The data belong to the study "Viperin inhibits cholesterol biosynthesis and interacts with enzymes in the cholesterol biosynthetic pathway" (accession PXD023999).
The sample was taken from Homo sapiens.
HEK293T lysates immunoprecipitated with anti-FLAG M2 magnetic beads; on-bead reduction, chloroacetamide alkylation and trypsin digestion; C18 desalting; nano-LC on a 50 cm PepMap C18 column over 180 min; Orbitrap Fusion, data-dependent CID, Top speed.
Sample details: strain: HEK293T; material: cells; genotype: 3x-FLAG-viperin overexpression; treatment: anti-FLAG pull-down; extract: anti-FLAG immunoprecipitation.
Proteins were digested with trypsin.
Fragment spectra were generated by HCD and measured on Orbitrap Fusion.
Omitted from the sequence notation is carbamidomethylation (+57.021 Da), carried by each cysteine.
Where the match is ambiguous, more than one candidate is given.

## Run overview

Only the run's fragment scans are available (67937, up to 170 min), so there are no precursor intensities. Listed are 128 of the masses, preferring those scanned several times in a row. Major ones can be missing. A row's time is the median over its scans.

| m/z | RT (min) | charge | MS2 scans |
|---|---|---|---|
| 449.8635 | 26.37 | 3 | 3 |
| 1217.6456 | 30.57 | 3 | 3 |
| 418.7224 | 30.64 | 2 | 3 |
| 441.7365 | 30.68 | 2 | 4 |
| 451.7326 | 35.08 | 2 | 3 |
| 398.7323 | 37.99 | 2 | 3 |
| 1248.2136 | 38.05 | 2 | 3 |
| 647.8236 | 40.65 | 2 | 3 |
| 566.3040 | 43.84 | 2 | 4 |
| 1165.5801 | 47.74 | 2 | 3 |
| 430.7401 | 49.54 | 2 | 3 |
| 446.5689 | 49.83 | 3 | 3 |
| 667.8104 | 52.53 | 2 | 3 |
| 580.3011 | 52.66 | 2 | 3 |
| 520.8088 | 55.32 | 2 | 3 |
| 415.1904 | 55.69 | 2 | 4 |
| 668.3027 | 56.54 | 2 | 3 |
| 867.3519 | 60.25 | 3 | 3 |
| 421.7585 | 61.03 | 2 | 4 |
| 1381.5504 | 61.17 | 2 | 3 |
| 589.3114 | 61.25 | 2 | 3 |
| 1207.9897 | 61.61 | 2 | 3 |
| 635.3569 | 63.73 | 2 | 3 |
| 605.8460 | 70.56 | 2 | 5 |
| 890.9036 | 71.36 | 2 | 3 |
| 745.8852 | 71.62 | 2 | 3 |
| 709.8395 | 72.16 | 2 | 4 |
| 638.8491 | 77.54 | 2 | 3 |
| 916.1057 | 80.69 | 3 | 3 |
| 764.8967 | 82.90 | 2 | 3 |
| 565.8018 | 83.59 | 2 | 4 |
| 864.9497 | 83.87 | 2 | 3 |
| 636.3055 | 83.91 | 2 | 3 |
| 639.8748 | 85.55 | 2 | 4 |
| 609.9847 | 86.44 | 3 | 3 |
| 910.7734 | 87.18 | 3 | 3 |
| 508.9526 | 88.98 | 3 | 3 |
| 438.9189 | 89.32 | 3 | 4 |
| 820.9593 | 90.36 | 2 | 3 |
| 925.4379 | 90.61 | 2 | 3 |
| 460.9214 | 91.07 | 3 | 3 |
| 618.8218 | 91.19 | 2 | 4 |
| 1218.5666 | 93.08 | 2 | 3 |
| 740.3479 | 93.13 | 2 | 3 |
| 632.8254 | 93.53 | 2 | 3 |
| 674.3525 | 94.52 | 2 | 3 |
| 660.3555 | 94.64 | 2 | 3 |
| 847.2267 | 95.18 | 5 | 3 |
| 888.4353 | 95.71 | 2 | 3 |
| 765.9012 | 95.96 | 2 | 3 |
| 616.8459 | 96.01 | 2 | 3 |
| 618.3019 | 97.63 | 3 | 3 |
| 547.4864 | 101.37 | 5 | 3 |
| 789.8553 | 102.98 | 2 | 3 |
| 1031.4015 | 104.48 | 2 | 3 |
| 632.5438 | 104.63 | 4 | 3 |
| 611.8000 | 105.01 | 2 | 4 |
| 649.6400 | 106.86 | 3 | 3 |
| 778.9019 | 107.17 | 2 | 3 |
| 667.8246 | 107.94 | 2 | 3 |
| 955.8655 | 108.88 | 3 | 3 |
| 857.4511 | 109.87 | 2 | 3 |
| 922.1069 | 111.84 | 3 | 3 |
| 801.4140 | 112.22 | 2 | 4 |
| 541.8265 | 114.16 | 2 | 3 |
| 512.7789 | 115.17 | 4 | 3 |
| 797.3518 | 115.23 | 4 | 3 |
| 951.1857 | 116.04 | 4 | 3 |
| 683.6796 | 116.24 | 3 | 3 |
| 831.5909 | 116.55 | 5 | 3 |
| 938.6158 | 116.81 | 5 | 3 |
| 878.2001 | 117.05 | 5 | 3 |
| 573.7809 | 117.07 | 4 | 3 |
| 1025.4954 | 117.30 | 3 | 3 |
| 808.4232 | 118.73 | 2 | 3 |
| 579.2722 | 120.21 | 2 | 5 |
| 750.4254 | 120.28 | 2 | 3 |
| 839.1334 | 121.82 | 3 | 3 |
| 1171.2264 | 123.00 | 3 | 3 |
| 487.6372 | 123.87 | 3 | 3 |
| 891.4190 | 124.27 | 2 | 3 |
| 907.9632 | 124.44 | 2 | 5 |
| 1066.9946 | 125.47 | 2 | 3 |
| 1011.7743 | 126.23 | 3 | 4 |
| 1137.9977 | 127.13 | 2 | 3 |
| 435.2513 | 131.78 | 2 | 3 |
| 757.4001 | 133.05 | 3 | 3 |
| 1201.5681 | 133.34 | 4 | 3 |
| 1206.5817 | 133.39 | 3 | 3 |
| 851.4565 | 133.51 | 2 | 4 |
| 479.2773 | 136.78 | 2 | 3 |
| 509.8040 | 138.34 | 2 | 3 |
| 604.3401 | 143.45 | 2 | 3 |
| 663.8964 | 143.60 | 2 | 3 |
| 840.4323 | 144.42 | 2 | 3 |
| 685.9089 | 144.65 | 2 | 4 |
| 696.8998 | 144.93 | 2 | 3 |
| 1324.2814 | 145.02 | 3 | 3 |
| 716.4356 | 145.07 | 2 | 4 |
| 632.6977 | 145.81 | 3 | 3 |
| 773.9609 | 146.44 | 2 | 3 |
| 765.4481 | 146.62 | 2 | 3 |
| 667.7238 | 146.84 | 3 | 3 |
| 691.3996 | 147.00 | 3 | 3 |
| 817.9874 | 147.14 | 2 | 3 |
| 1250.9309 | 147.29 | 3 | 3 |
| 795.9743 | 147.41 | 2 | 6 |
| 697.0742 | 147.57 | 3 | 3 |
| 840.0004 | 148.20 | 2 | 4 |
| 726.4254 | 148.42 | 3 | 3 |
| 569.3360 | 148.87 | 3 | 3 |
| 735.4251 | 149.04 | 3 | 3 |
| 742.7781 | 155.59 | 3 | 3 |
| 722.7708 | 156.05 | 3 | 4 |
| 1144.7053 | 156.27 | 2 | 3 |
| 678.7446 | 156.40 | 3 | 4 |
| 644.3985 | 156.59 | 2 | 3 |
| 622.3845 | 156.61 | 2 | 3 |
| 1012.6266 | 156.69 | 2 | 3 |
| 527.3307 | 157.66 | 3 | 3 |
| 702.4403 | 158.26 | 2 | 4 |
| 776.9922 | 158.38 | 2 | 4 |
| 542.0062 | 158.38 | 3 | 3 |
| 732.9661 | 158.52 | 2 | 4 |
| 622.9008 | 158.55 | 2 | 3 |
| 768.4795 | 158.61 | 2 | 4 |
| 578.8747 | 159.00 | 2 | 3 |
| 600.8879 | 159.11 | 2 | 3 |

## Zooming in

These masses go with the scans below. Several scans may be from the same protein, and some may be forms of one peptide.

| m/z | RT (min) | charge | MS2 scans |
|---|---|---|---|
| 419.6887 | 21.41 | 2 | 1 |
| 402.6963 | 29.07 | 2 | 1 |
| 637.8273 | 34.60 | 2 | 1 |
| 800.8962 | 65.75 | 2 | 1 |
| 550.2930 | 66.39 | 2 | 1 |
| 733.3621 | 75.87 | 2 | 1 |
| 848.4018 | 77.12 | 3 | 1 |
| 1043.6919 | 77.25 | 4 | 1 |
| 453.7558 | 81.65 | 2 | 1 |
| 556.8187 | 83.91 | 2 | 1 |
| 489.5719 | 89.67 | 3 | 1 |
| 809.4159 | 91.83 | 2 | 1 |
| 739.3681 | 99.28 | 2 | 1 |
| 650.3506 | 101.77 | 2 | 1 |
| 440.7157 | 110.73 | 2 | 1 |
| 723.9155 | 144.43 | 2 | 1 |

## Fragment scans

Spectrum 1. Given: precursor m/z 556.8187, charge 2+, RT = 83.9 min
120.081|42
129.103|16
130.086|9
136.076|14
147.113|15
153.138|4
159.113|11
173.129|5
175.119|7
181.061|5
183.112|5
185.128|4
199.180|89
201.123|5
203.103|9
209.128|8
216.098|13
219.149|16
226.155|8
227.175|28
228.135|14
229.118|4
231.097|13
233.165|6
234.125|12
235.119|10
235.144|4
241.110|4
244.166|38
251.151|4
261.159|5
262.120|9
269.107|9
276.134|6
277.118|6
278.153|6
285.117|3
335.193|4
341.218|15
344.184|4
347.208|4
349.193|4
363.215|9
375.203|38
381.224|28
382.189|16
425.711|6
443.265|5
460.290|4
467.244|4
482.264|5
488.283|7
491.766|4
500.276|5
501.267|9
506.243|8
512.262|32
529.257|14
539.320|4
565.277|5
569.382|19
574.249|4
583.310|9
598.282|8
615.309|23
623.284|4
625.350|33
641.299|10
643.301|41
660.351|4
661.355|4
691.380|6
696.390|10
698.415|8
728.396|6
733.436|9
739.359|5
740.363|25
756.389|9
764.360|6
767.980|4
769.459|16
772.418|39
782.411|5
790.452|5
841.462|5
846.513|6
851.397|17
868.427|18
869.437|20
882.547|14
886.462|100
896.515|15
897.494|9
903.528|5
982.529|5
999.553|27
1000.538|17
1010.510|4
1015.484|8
Suggested sequence: ILNFLMHPK, secure
Protein: Protein DEK (DEK, P35659)
Peaks accounted for:
120.081,Imm-F
129.103,y1-H2O
130.086,y1-NH3
147.113,y1
199.180,a2
226.155,y2-H2O
227.175,b2
228.135,internal LN
233.165,internal FL-CO
234.125,internal NF-CO
235.119,internal HP
241.110,internal MH-CO
244.166,y2
261.159,internal FL
262.120,internal NF
269.107,internal MH
341.218,b3
363.215,y3-H2O
375.203,internal LNF
381.224,y3
382.189,internal LMH
460.290,a4
488.283,b4
491.766,y8-NH3²⁺
500.276,y8²⁺
506.243,internal NFLM
512.262,y4
529.257,internal FLMH
625.350,y5
772.418,y6
869.437,y7-NH3
886.462,y7
982.529,y8-NH3
999.553,y8

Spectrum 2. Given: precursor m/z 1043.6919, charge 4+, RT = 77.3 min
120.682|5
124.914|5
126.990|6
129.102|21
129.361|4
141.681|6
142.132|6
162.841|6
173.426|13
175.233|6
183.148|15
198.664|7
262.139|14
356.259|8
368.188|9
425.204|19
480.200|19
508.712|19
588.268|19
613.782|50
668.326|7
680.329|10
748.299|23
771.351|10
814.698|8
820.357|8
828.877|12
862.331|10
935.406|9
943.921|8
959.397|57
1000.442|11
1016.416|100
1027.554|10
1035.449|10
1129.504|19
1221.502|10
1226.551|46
Suggested sequence: QEKPVN[+0.9840]GEDKGDSGVDTQNSEGNADEEDPLGPNCYYDK, favoured or Q[+0.9840]EKPVNGEDKGDSGVDTQNSEGNADEEDPLGPNCYYDK, outside chance
Localization is not certain.
Protein: Protein LSM14 homolog A (LSM14A, Q8ND56)
Peaks accounted for under the best match:
129.102,y1-H2O
262.139,y2
368.188,b3-H2O
425.204,y3
480.200,y7²⁺
508.712,y8²⁺
588.268,y4
613.782,y10²⁺
680.329,b6-NH3
748.299,y5
771.351,b15²⁺
820.357,b16-NH3²⁺
828.877,b16²⁺
862.331,y6
959.397,y7
1000.442,b19²⁺
1016.416,y8
1035.449,b20-NH3²⁺
1129.504,y9
1226.551,y10

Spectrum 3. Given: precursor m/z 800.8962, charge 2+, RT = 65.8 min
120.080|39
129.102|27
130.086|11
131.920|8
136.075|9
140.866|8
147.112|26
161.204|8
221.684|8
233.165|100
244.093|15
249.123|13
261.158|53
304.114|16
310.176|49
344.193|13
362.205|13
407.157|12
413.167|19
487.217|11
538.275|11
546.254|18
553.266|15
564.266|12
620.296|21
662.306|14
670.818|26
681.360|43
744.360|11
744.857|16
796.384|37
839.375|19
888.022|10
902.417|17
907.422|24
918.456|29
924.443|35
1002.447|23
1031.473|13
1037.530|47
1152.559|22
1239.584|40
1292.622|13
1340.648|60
Suggested sequence: LFTSDLQDKNEYK, secure
Protein: Nucleoporin Nup37 (NUP37, Q8NFH4)
Peaks accounted for:
120.080,Imm-F
129.102,y1-H2O
130.086,y1-NH3
136.075,Imm-Y
147.112,y1
233.165,a2
244.093,internal QD
249.123,internal FT
261.158,b2
304.114,internal TSD
310.176,y2
344.193,b3-H2O
362.205,b3
407.157,internal NEY
487.217,internal DKNE
546.254,b5-H2O
553.266,y4
564.266,b5
620.296,y10²⁺
662.306,y11-NH3²⁺
670.818,y11²⁺
681.360,y5
744.360,y12²⁺
744.857,y12²⁺ 13C
796.384,y6
902.417,b8-H2O
907.422,y7-NH3
924.443,y7
1037.530,y8
1152.559,y9
1239.584,y10
1340.648,y11

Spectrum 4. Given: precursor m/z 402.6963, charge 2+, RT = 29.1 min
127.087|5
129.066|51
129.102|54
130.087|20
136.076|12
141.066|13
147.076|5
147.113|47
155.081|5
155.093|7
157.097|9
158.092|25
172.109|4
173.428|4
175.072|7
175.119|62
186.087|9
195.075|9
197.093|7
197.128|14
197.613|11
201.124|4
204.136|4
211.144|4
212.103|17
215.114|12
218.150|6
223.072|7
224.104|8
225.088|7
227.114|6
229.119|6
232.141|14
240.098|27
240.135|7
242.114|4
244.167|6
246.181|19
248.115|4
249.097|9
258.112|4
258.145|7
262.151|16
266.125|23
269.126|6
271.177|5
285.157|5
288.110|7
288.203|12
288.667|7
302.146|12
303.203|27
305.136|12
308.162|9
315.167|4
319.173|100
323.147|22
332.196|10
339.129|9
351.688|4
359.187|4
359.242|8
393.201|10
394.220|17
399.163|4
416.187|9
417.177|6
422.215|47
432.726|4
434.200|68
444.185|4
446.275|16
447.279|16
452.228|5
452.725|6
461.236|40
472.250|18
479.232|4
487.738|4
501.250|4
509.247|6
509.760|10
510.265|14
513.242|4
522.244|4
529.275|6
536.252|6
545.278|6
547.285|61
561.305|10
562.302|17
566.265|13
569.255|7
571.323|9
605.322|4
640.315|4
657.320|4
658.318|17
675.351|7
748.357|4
Suggested sequence: EQLDSGR, secure
Protein: Peptidyl-prolyl cis-trans isomerase-like 4 (PPIL4, Q8WUA2)
Peaks accounted for:
158.092,y1-NH3
175.119,y1
215.114,y2-NH3
232.141,y2
240.098,b2-H2O
258.112,b2
302.146,y3-NH3
319.173,y3
416.187,y4-H2O
417.177,y4-NH3
434.200,y4
529.275,y5-H2O
547.285,y5
658.318,y6-NH3

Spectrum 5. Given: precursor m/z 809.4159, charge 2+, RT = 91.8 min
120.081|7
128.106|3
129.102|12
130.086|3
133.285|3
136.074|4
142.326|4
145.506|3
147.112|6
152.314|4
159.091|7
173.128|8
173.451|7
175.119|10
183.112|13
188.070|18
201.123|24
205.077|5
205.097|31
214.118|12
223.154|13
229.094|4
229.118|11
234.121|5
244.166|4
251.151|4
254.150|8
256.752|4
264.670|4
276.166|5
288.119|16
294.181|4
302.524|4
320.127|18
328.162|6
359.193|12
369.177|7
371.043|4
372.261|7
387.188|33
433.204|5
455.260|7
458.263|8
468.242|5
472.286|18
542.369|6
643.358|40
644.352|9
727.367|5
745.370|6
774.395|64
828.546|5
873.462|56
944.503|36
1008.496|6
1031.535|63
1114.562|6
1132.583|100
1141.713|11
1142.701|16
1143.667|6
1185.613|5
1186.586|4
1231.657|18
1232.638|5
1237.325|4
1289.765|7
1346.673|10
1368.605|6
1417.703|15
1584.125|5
Suggested sequence: VTADVTSAVMGNPVTR, secure
Protein: SCY1-like protein 2 (SCYL2, Q6P3W7)
Peaks accounted for:
173.128,a2
175.119,y1
183.112,b2-H2O
201.123,b2
244.166,a3
254.150,b3-H2O
276.166,y2
288.119,internal TAD
359.193,a4
369.177,b4-H2O
387.188,b4
455.260,y4-NH3
468.242,b5-H2O
472.286,y4
643.358,y6
727.367,b8-H2O
745.370,b8
774.395,y7
873.462,y8
944.503,y9
1031.535,y10
1114.562,y11-H2O
1132.583,y11
1231.657,y12
1346.673,y13
1417.703,y14

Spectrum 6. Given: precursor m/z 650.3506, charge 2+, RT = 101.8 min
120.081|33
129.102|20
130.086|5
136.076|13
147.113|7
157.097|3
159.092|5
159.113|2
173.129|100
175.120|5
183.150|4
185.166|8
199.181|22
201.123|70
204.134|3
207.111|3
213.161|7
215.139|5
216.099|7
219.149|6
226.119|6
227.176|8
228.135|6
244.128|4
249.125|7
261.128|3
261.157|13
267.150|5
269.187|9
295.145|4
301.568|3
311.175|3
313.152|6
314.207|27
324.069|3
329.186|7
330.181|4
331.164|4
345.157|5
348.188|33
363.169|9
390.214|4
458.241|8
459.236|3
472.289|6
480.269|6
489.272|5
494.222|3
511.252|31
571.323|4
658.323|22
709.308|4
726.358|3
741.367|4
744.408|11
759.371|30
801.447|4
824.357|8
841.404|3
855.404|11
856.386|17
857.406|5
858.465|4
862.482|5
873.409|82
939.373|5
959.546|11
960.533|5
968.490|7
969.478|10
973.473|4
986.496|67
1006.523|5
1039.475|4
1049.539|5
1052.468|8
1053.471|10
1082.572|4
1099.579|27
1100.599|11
Suggested sequence: SLIINTFYSNK, secure
Protein: Heat shock protein HSP 90-beta (HSP90AB1, P08238) (or a close relative)
Peaks accounted for:
120.081,Imm-F
129.102,y1-H2O
130.086,y1-NH3
136.076,Imm-Y
147.113,y1
173.129,a2
199.181,internal LI-CO
201.123,b2
216.099,internal NT
227.176,internal LI
228.135,internal IN
244.128,y2-NH3
249.125,internal TF
261.157,y2
314.207,b3
330.181,y3-H2O
331.164,y3-NH3
345.157,internal NTF-H2O
348.188,y3
363.169,internal NTF
494.222,y4-NH3
511.252,y4
658.323,y5
741.367,y6-H2O
759.371,y6
855.404,y7-H2O
856.386,y7-NH3
873.409,y7
968.490,y8-H2O
969.478,y8-NH3
986.496,y8
1099.579,y9

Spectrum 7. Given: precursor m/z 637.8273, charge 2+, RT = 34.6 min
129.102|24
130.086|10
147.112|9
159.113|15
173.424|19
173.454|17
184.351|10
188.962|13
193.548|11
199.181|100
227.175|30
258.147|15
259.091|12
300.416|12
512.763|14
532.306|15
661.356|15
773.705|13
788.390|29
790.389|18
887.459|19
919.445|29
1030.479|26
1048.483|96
Suggested sequence: LIEEEEEKQK, secure
Protein: Nucleolar protein 10 (NOL10, Q9BSC4)
Peaks accounted for:
129.102,y1-H2O
130.086,y1-NH3
147.112,y1
199.181,a2
227.175,b2
258.147,y2-NH3
259.091,internal EE
532.306,y4
661.356,y5
790.389,y6
919.445,y7
1030.479,y8-H2O
1048.483,y8

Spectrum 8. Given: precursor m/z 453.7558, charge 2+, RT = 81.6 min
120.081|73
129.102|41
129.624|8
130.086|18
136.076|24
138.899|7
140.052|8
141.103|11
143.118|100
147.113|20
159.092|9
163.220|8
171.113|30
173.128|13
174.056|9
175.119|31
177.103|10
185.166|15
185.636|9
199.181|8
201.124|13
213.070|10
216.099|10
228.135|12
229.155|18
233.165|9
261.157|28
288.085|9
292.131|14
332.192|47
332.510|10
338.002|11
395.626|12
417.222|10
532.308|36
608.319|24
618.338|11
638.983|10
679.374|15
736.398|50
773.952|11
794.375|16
Suggested sequence: GLGFSIAGGK, secure
Protein: Protein scribble homolog (SCRIB, Q14160)
Peaks accounted for:
120.081,Imm-F
129.102,y1-H2O
130.086,y1-NH3
143.118,a2
147.113,y1
171.113,b2
173.128,internal SI-CO
201.124,internal SI
228.135,b3
261.157,y3
292.131,internal GFS
332.192,y4
532.308,y6
679.374,y7
736.398,y8

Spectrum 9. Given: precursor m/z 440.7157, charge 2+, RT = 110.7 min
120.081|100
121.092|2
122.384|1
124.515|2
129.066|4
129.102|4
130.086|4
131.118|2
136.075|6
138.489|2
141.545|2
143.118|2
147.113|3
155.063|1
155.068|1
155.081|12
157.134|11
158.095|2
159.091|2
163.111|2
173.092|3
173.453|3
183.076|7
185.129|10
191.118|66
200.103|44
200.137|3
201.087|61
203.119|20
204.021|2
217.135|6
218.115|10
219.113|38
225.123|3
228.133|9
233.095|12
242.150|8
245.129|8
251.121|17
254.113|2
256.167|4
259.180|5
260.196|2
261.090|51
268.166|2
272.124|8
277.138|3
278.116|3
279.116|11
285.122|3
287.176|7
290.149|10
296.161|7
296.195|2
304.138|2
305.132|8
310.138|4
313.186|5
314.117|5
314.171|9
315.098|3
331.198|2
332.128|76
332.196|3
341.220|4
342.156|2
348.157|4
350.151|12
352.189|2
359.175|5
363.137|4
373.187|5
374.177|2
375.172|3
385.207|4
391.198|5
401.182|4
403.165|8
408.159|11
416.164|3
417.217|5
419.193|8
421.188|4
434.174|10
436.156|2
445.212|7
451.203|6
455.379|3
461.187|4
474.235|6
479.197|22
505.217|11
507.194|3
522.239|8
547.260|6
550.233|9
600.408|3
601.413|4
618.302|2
Suggested sequence: AFMEALQA, probable
Protein: Heat shock protein HSP 90-beta (HSP90AB1, P08238) (or a close relative)
Peaks accounted for:
120.081,Imm-F
191.118,a2
200.103,y2-H2O
201.087,y2-NH3
218.115,y2
219.113,b2
313.186,y3-H2O
314.117,internal MEA-H2O
314.171,y3-NH3
331.198,y3
332.128,internal MEA
350.151,b3
385.207,y4-NH3
408.159,internal FME
445.212,internal MEAL
451.203,a4
461.187,b4-H2O
479.197,b4
522.239,a5
550.233,b5

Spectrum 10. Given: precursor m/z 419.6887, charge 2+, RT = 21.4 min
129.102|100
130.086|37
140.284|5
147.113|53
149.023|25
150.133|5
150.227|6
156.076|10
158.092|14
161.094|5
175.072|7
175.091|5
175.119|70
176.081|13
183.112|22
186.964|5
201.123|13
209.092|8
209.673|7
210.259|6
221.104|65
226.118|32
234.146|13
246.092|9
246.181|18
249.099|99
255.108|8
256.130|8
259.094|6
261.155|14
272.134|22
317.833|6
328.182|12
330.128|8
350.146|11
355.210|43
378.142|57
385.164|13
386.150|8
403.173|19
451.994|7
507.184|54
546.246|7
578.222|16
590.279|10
Suggested sequence: [-17.0265]-QHEEANK, secure
Protein: PC4 and SFRS1-interacting protein (PSIP1, O75475)
Peaks accounted for:
129.102,y1-H2O
130.086,y1-NH3
147.113,y1
221.104,a2
249.099,b2
259.094,internal EE
261.155,y2
330.128,internal EEA
350.146,a3
378.142,b3
507.184,b4
578.222,b5
590.279,y5

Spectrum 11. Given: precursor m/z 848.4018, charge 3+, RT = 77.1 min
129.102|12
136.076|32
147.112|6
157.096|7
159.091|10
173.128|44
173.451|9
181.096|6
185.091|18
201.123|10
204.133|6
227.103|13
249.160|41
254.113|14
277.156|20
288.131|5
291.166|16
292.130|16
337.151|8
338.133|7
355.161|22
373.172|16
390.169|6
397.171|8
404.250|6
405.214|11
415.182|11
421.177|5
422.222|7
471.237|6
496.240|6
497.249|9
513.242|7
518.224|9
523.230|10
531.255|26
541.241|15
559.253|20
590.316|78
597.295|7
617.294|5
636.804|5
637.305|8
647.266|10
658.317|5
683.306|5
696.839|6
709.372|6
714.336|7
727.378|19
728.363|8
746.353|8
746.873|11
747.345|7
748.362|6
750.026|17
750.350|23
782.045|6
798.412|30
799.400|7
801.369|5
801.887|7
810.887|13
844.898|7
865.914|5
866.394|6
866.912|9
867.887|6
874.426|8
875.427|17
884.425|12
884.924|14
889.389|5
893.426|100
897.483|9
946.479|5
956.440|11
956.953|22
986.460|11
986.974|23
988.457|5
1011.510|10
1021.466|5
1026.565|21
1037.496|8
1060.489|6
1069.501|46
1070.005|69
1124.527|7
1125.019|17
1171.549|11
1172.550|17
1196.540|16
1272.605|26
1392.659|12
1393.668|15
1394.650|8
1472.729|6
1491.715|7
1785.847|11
Suggested sequence: LYQPEYQEVSTEEQREEISGK at M+1, favoured or LYQPEYQ[+0.9840]EVSTEEQREEISGK, outside chance
The 1 Da shift has two readings: isotope or deamidation.
Protein: Hypoxia up-regulated protein 1 (HYOU1, Q9Y4L1)
Peaks accounted for under the best match:
129.102,y1-H2O
136.076,Imm-Y
147.112,y1
204.133,y2
249.160,a2
277.156,b2
291.166,y3
337.151,internal QPE-H2O
355.161,internal QPE
404.250,y4
405.214,b3
518.224,internal YQPE
647.266,internal PEYQE
696.839,y12²⁺
746.353,y13²⁺
801.887,y14-H2O²⁺
810.887,y14²⁺
865.914,y15-H2O²⁺
866.394,y15-NH3²⁺
946.479,y8
956.440,y16²⁺
1060.489,y18-H2O²⁺
1069.501,y18²⁺
1070.005,y18²⁺ 13C
1124.527,y19-H2O²⁺
1125.019,y19-NH3²⁺
1392.659,y12
1393.668,y12 13C
1491.715,y13

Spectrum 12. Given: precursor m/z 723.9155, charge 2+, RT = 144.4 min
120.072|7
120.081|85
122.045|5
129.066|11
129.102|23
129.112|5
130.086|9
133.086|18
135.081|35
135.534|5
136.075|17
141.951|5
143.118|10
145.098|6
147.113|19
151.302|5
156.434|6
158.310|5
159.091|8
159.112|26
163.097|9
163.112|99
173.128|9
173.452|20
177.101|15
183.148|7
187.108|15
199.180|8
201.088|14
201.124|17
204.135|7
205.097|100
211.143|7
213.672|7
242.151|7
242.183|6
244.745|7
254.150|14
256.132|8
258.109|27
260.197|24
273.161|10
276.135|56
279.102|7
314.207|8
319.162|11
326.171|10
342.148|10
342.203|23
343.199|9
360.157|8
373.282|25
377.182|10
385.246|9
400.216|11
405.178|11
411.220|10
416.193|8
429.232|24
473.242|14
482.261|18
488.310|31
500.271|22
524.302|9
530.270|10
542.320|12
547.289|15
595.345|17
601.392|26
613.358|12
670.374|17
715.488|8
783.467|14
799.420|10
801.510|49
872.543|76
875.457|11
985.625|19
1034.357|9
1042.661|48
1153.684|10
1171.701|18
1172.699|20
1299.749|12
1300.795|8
Suggested sequence: FGAEGLASLLDILK, secure
Protein: Protein diaphanous homolog 1 (DIAPH1, O60610)
Peaks accounted for:
120.081,Imm-F
129.066,internal GA
129.102,y1-H2O
130.086,y1-NH3
147.113,y1
173.128,internal SL-CO
177.101,a2
201.088,internal AE
201.124,internal SL
205.097,b2
242.151,internal GLA
258.109,internal GAE
260.197,y2
276.135,b3
314.207,internal SLL
342.203,internal LLD
373.282,y3
377.182,a4
385.246,internal LASL
405.178,b4
429.232,internal SLLD
488.310,y4
601.392,y5
613.358,y12-NH3²⁺
801.510,y7
872.543,y8
985.625,y9
1042.661,y10
1153.684,y11-H2O
1171.701,y11
1172.699,y11 13C
1299.749,y13

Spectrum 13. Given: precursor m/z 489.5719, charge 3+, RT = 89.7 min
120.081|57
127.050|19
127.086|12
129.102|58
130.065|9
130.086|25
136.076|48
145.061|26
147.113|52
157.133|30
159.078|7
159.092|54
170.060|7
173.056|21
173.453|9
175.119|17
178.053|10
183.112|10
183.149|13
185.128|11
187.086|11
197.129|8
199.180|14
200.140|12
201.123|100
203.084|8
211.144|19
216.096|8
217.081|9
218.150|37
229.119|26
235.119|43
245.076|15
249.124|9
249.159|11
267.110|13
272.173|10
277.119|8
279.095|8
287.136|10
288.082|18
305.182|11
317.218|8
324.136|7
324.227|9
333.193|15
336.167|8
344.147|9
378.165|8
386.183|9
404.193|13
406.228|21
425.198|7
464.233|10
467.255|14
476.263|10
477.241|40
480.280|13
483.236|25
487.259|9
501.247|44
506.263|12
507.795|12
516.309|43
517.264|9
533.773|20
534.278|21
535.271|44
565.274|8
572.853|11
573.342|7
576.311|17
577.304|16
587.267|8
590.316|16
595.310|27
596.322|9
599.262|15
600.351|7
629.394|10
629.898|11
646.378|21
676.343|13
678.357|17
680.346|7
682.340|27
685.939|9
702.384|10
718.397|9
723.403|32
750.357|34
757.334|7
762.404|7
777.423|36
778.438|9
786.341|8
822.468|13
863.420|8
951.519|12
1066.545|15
Suggested sequence: N[+0.9840]GDLDEVKDYVAK, secure
Protein: Myotrophin (MTPN, P58546)
Peaks accounted for:
129.102,y1-H2O
130.086,y1-NH3
136.076,Imm-Y
145.061,a2
147.113,y1
173.056,b2
200.140,y2-H2O
201.123,y2-NH3
218.150,y2
288.082,b3
317.218,y3
344.147,internal DLD
378.165,internal DYV
467.255,y8-H2O²⁺
476.263,y8²⁺
480.280,y4
506.263,internal VKDY
533.773,y9²⁺
534.278,y9²⁺ 13C
577.304,y5-H2O
590.316,y10²⁺
595.310,y5
676.343,y12²⁺
723.403,y6
822.468,y7
951.519,y8
1066.545,y9

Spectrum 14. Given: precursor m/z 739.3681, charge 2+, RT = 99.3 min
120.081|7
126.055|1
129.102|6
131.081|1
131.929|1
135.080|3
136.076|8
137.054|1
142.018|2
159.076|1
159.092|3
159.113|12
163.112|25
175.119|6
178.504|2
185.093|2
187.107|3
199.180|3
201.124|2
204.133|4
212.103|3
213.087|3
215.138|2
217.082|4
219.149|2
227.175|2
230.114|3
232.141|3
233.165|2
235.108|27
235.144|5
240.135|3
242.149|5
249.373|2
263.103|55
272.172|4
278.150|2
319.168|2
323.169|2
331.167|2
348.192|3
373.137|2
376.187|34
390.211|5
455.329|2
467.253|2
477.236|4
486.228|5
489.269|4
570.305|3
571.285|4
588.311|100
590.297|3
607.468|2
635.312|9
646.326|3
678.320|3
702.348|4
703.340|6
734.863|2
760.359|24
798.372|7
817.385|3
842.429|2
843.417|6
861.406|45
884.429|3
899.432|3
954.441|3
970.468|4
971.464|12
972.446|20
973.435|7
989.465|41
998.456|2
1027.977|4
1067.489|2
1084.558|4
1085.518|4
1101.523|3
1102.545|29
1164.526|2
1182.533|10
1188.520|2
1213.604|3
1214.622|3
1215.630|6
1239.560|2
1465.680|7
Suggested sequence: DFIIQTGDPTGTGR, secure
Protein: Peptidyl-prolyl cis-trans isomerase-like 4 (PPIL4, Q8WUA2)
Peaks accounted for:
120.081,Imm-F
131.081,internal TG-CO
159.076,internal TG
175.119,y1
185.093,internal DP-CO
199.180,internal II-CO
212.103,internal QT-H2O
213.087,internal DP
227.175,internal II
230.114,internal QT
232.141,y2
235.108,a2
242.149,internal IQ
263.103,b2
348.192,a3
376.187,b3
390.211,y4
486.228,y10-H2O²⁺
489.269,b4
570.305,y6-H2O
571.285,y6-NH3
588.311,y6
703.340,y7
760.359,y8
861.406,y9
971.464,y10-H2O
972.446,y10-NH3
989.465,y10
1085.518,y11-NH3
1102.545,y11
1215.630,y12

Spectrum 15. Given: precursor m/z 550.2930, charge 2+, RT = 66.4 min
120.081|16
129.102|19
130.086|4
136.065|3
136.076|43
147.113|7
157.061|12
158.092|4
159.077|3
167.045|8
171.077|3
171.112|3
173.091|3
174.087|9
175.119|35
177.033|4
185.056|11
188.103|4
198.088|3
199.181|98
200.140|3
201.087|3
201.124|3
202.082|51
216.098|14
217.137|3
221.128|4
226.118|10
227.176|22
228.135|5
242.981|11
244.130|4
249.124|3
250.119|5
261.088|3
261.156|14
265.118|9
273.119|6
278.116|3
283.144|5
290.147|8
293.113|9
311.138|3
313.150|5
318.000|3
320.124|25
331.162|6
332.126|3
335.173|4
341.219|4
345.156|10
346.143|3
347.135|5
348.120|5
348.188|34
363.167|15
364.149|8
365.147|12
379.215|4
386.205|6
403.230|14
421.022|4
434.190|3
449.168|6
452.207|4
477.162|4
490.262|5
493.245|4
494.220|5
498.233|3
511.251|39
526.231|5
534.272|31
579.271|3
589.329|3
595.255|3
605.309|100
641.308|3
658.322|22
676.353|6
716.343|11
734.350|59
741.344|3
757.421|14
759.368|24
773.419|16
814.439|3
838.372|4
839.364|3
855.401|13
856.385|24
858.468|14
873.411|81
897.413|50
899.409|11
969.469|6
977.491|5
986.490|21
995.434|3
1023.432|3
Relative to scan 6, this peptide measures about 200.12 Da lighter. Shared peaks include scan 6's y1, y2, y3, y4, y5, y6, y7 and y8.
Suggested sequence: IINTFYSNK, secure
Protein: Heat shock protein HSP 90-beta (HSP90AB1, P08238) (or a close relative)
Peaks accounted for:
120.081,Imm-F
129.102,y1-H2O
130.086,y1-NH3
136.076,Imm-Y
147.113,y1
199.181,a2
227.176,b2
244.130,y2-NH3
261.156,y2
331.162,y3-NH3
341.219,b3
345.156,internal NTF-H2O
347.135,internal YSN-H2O
348.188,y3
363.167,internal NTF
365.147,internal YSN
493.245,y4-H2O
494.220,y4-NH3
511.251,y4
526.231,internal NTFY
589.329,b5
658.322,y5
759.368,y6
855.401,y7-H2O
856.385,y7-NH3
873.411,y7
969.469,y8-NH3
986.490,y8

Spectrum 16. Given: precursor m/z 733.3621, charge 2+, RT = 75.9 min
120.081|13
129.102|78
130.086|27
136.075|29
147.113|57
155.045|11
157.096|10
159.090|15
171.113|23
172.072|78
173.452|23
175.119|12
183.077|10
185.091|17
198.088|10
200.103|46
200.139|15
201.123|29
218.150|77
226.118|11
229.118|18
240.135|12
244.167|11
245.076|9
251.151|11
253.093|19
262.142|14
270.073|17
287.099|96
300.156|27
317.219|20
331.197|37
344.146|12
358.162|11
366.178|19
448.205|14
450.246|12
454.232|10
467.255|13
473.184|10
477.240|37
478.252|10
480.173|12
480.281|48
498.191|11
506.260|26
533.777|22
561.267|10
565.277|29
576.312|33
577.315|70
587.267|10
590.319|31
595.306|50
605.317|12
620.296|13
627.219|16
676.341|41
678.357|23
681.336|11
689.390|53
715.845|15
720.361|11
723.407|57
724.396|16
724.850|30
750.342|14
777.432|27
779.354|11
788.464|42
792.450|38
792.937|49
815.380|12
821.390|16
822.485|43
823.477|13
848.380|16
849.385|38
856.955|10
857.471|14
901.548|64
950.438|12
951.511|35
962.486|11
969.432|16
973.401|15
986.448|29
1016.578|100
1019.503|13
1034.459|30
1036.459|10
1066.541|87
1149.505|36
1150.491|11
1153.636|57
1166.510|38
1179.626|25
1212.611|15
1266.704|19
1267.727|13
Compared with scan 13, this peptide measures about 0.98 Da lighter. Shared peaks include that scan's y4, y5, y6, y8, y9, y9²⁺, y10²⁺ and y12²⁺. Moved by the same mass: scan 13's b2 to 172.072, b3 to 287.099.
Suggested sequence: NGDLDEVKDYVAK, secure
Protein: Myotrophin (MTPN, P58546)
Peaks accounted for:
129.102,y1-H2O
130.086,y1-NH3
136.075,Imm-Y
147.113,y1
155.045,b2-NH3
172.072,b2
200.139,y2-H2O
201.123,y2-NH3
218.150,y2
270.073,b3-NH3
287.099,b3
317.219,y3
344.146,internal DLD
358.162,internal LDE
467.255,y8-H2O²⁺
480.281,y4
506.260,internal VKDY
533.777,y9²⁺
590.319,y10²⁺
595.306,y5
627.219,b6-NH3
676.341,y12²⁺
723.407,y6
724.850,p-NH3²⁺
951.511,y8
986.448,b9
1066.541,y9
1149.505,b10
1179.626,y10

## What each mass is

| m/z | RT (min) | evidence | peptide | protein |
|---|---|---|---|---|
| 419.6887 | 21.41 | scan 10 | [-17.0265]-QHEEANK | PSIP1 |
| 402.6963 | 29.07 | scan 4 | EQLDSGR | PPIL4 |
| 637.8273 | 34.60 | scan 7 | LIEEEEEKQK | NOL10 |
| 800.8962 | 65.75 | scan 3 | LFTSDLQDKNEYK | NUP37 |
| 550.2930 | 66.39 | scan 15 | IINTFYSNK | HSP90AB1 (or a close relative) |
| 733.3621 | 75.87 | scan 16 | NGDLDEVKDYVAK | MTPN |
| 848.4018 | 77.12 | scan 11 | LYQPEYQEVSTEEQREEISGK at M+1 (uncertain) | HYOU1 |
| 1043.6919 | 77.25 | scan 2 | QEKPVN[+0.9840]GEDKGDSGVDTQNSEGNADEEDPLGPNCYYDK (site uncertain) | LSM14A |
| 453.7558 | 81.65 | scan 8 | GLGFSIAGGK | SCRIB |
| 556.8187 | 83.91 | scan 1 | ILNFLMHPK | DEK |
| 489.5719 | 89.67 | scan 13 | N[+0.9840]GDLDEVKDYVAK | MTPN |
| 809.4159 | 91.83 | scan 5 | VTADVTSAVMGNPVTR | SCYL2 |
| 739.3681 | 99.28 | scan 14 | DFIIQTGDPTGTGR | PPIL4 |
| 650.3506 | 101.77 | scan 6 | SLIINTFYSNK | HSP90AB1 (or a close relative) |
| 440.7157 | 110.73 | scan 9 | AFMEALQA | HSP90AB1 (or a close relative) |
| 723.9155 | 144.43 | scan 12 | FGAEGLASLLDILK | DIAPH1 |

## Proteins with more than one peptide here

- Scans 4 and 14: 2 peptides of Peptidyl-prolyl cis-trans isomerase-like 4 (PPIL4, Q8WUA2). These scans cover residues 48-61 and 184-190 of its 492 residues.
- Scans 6, 9 and 15: 3 peptides of Heat shock protein HSP 90-beta (HSP90AB1, P08238). These scans cover residues 26-36 and 112-119 of its 724 residues. Each could also come from a close relative.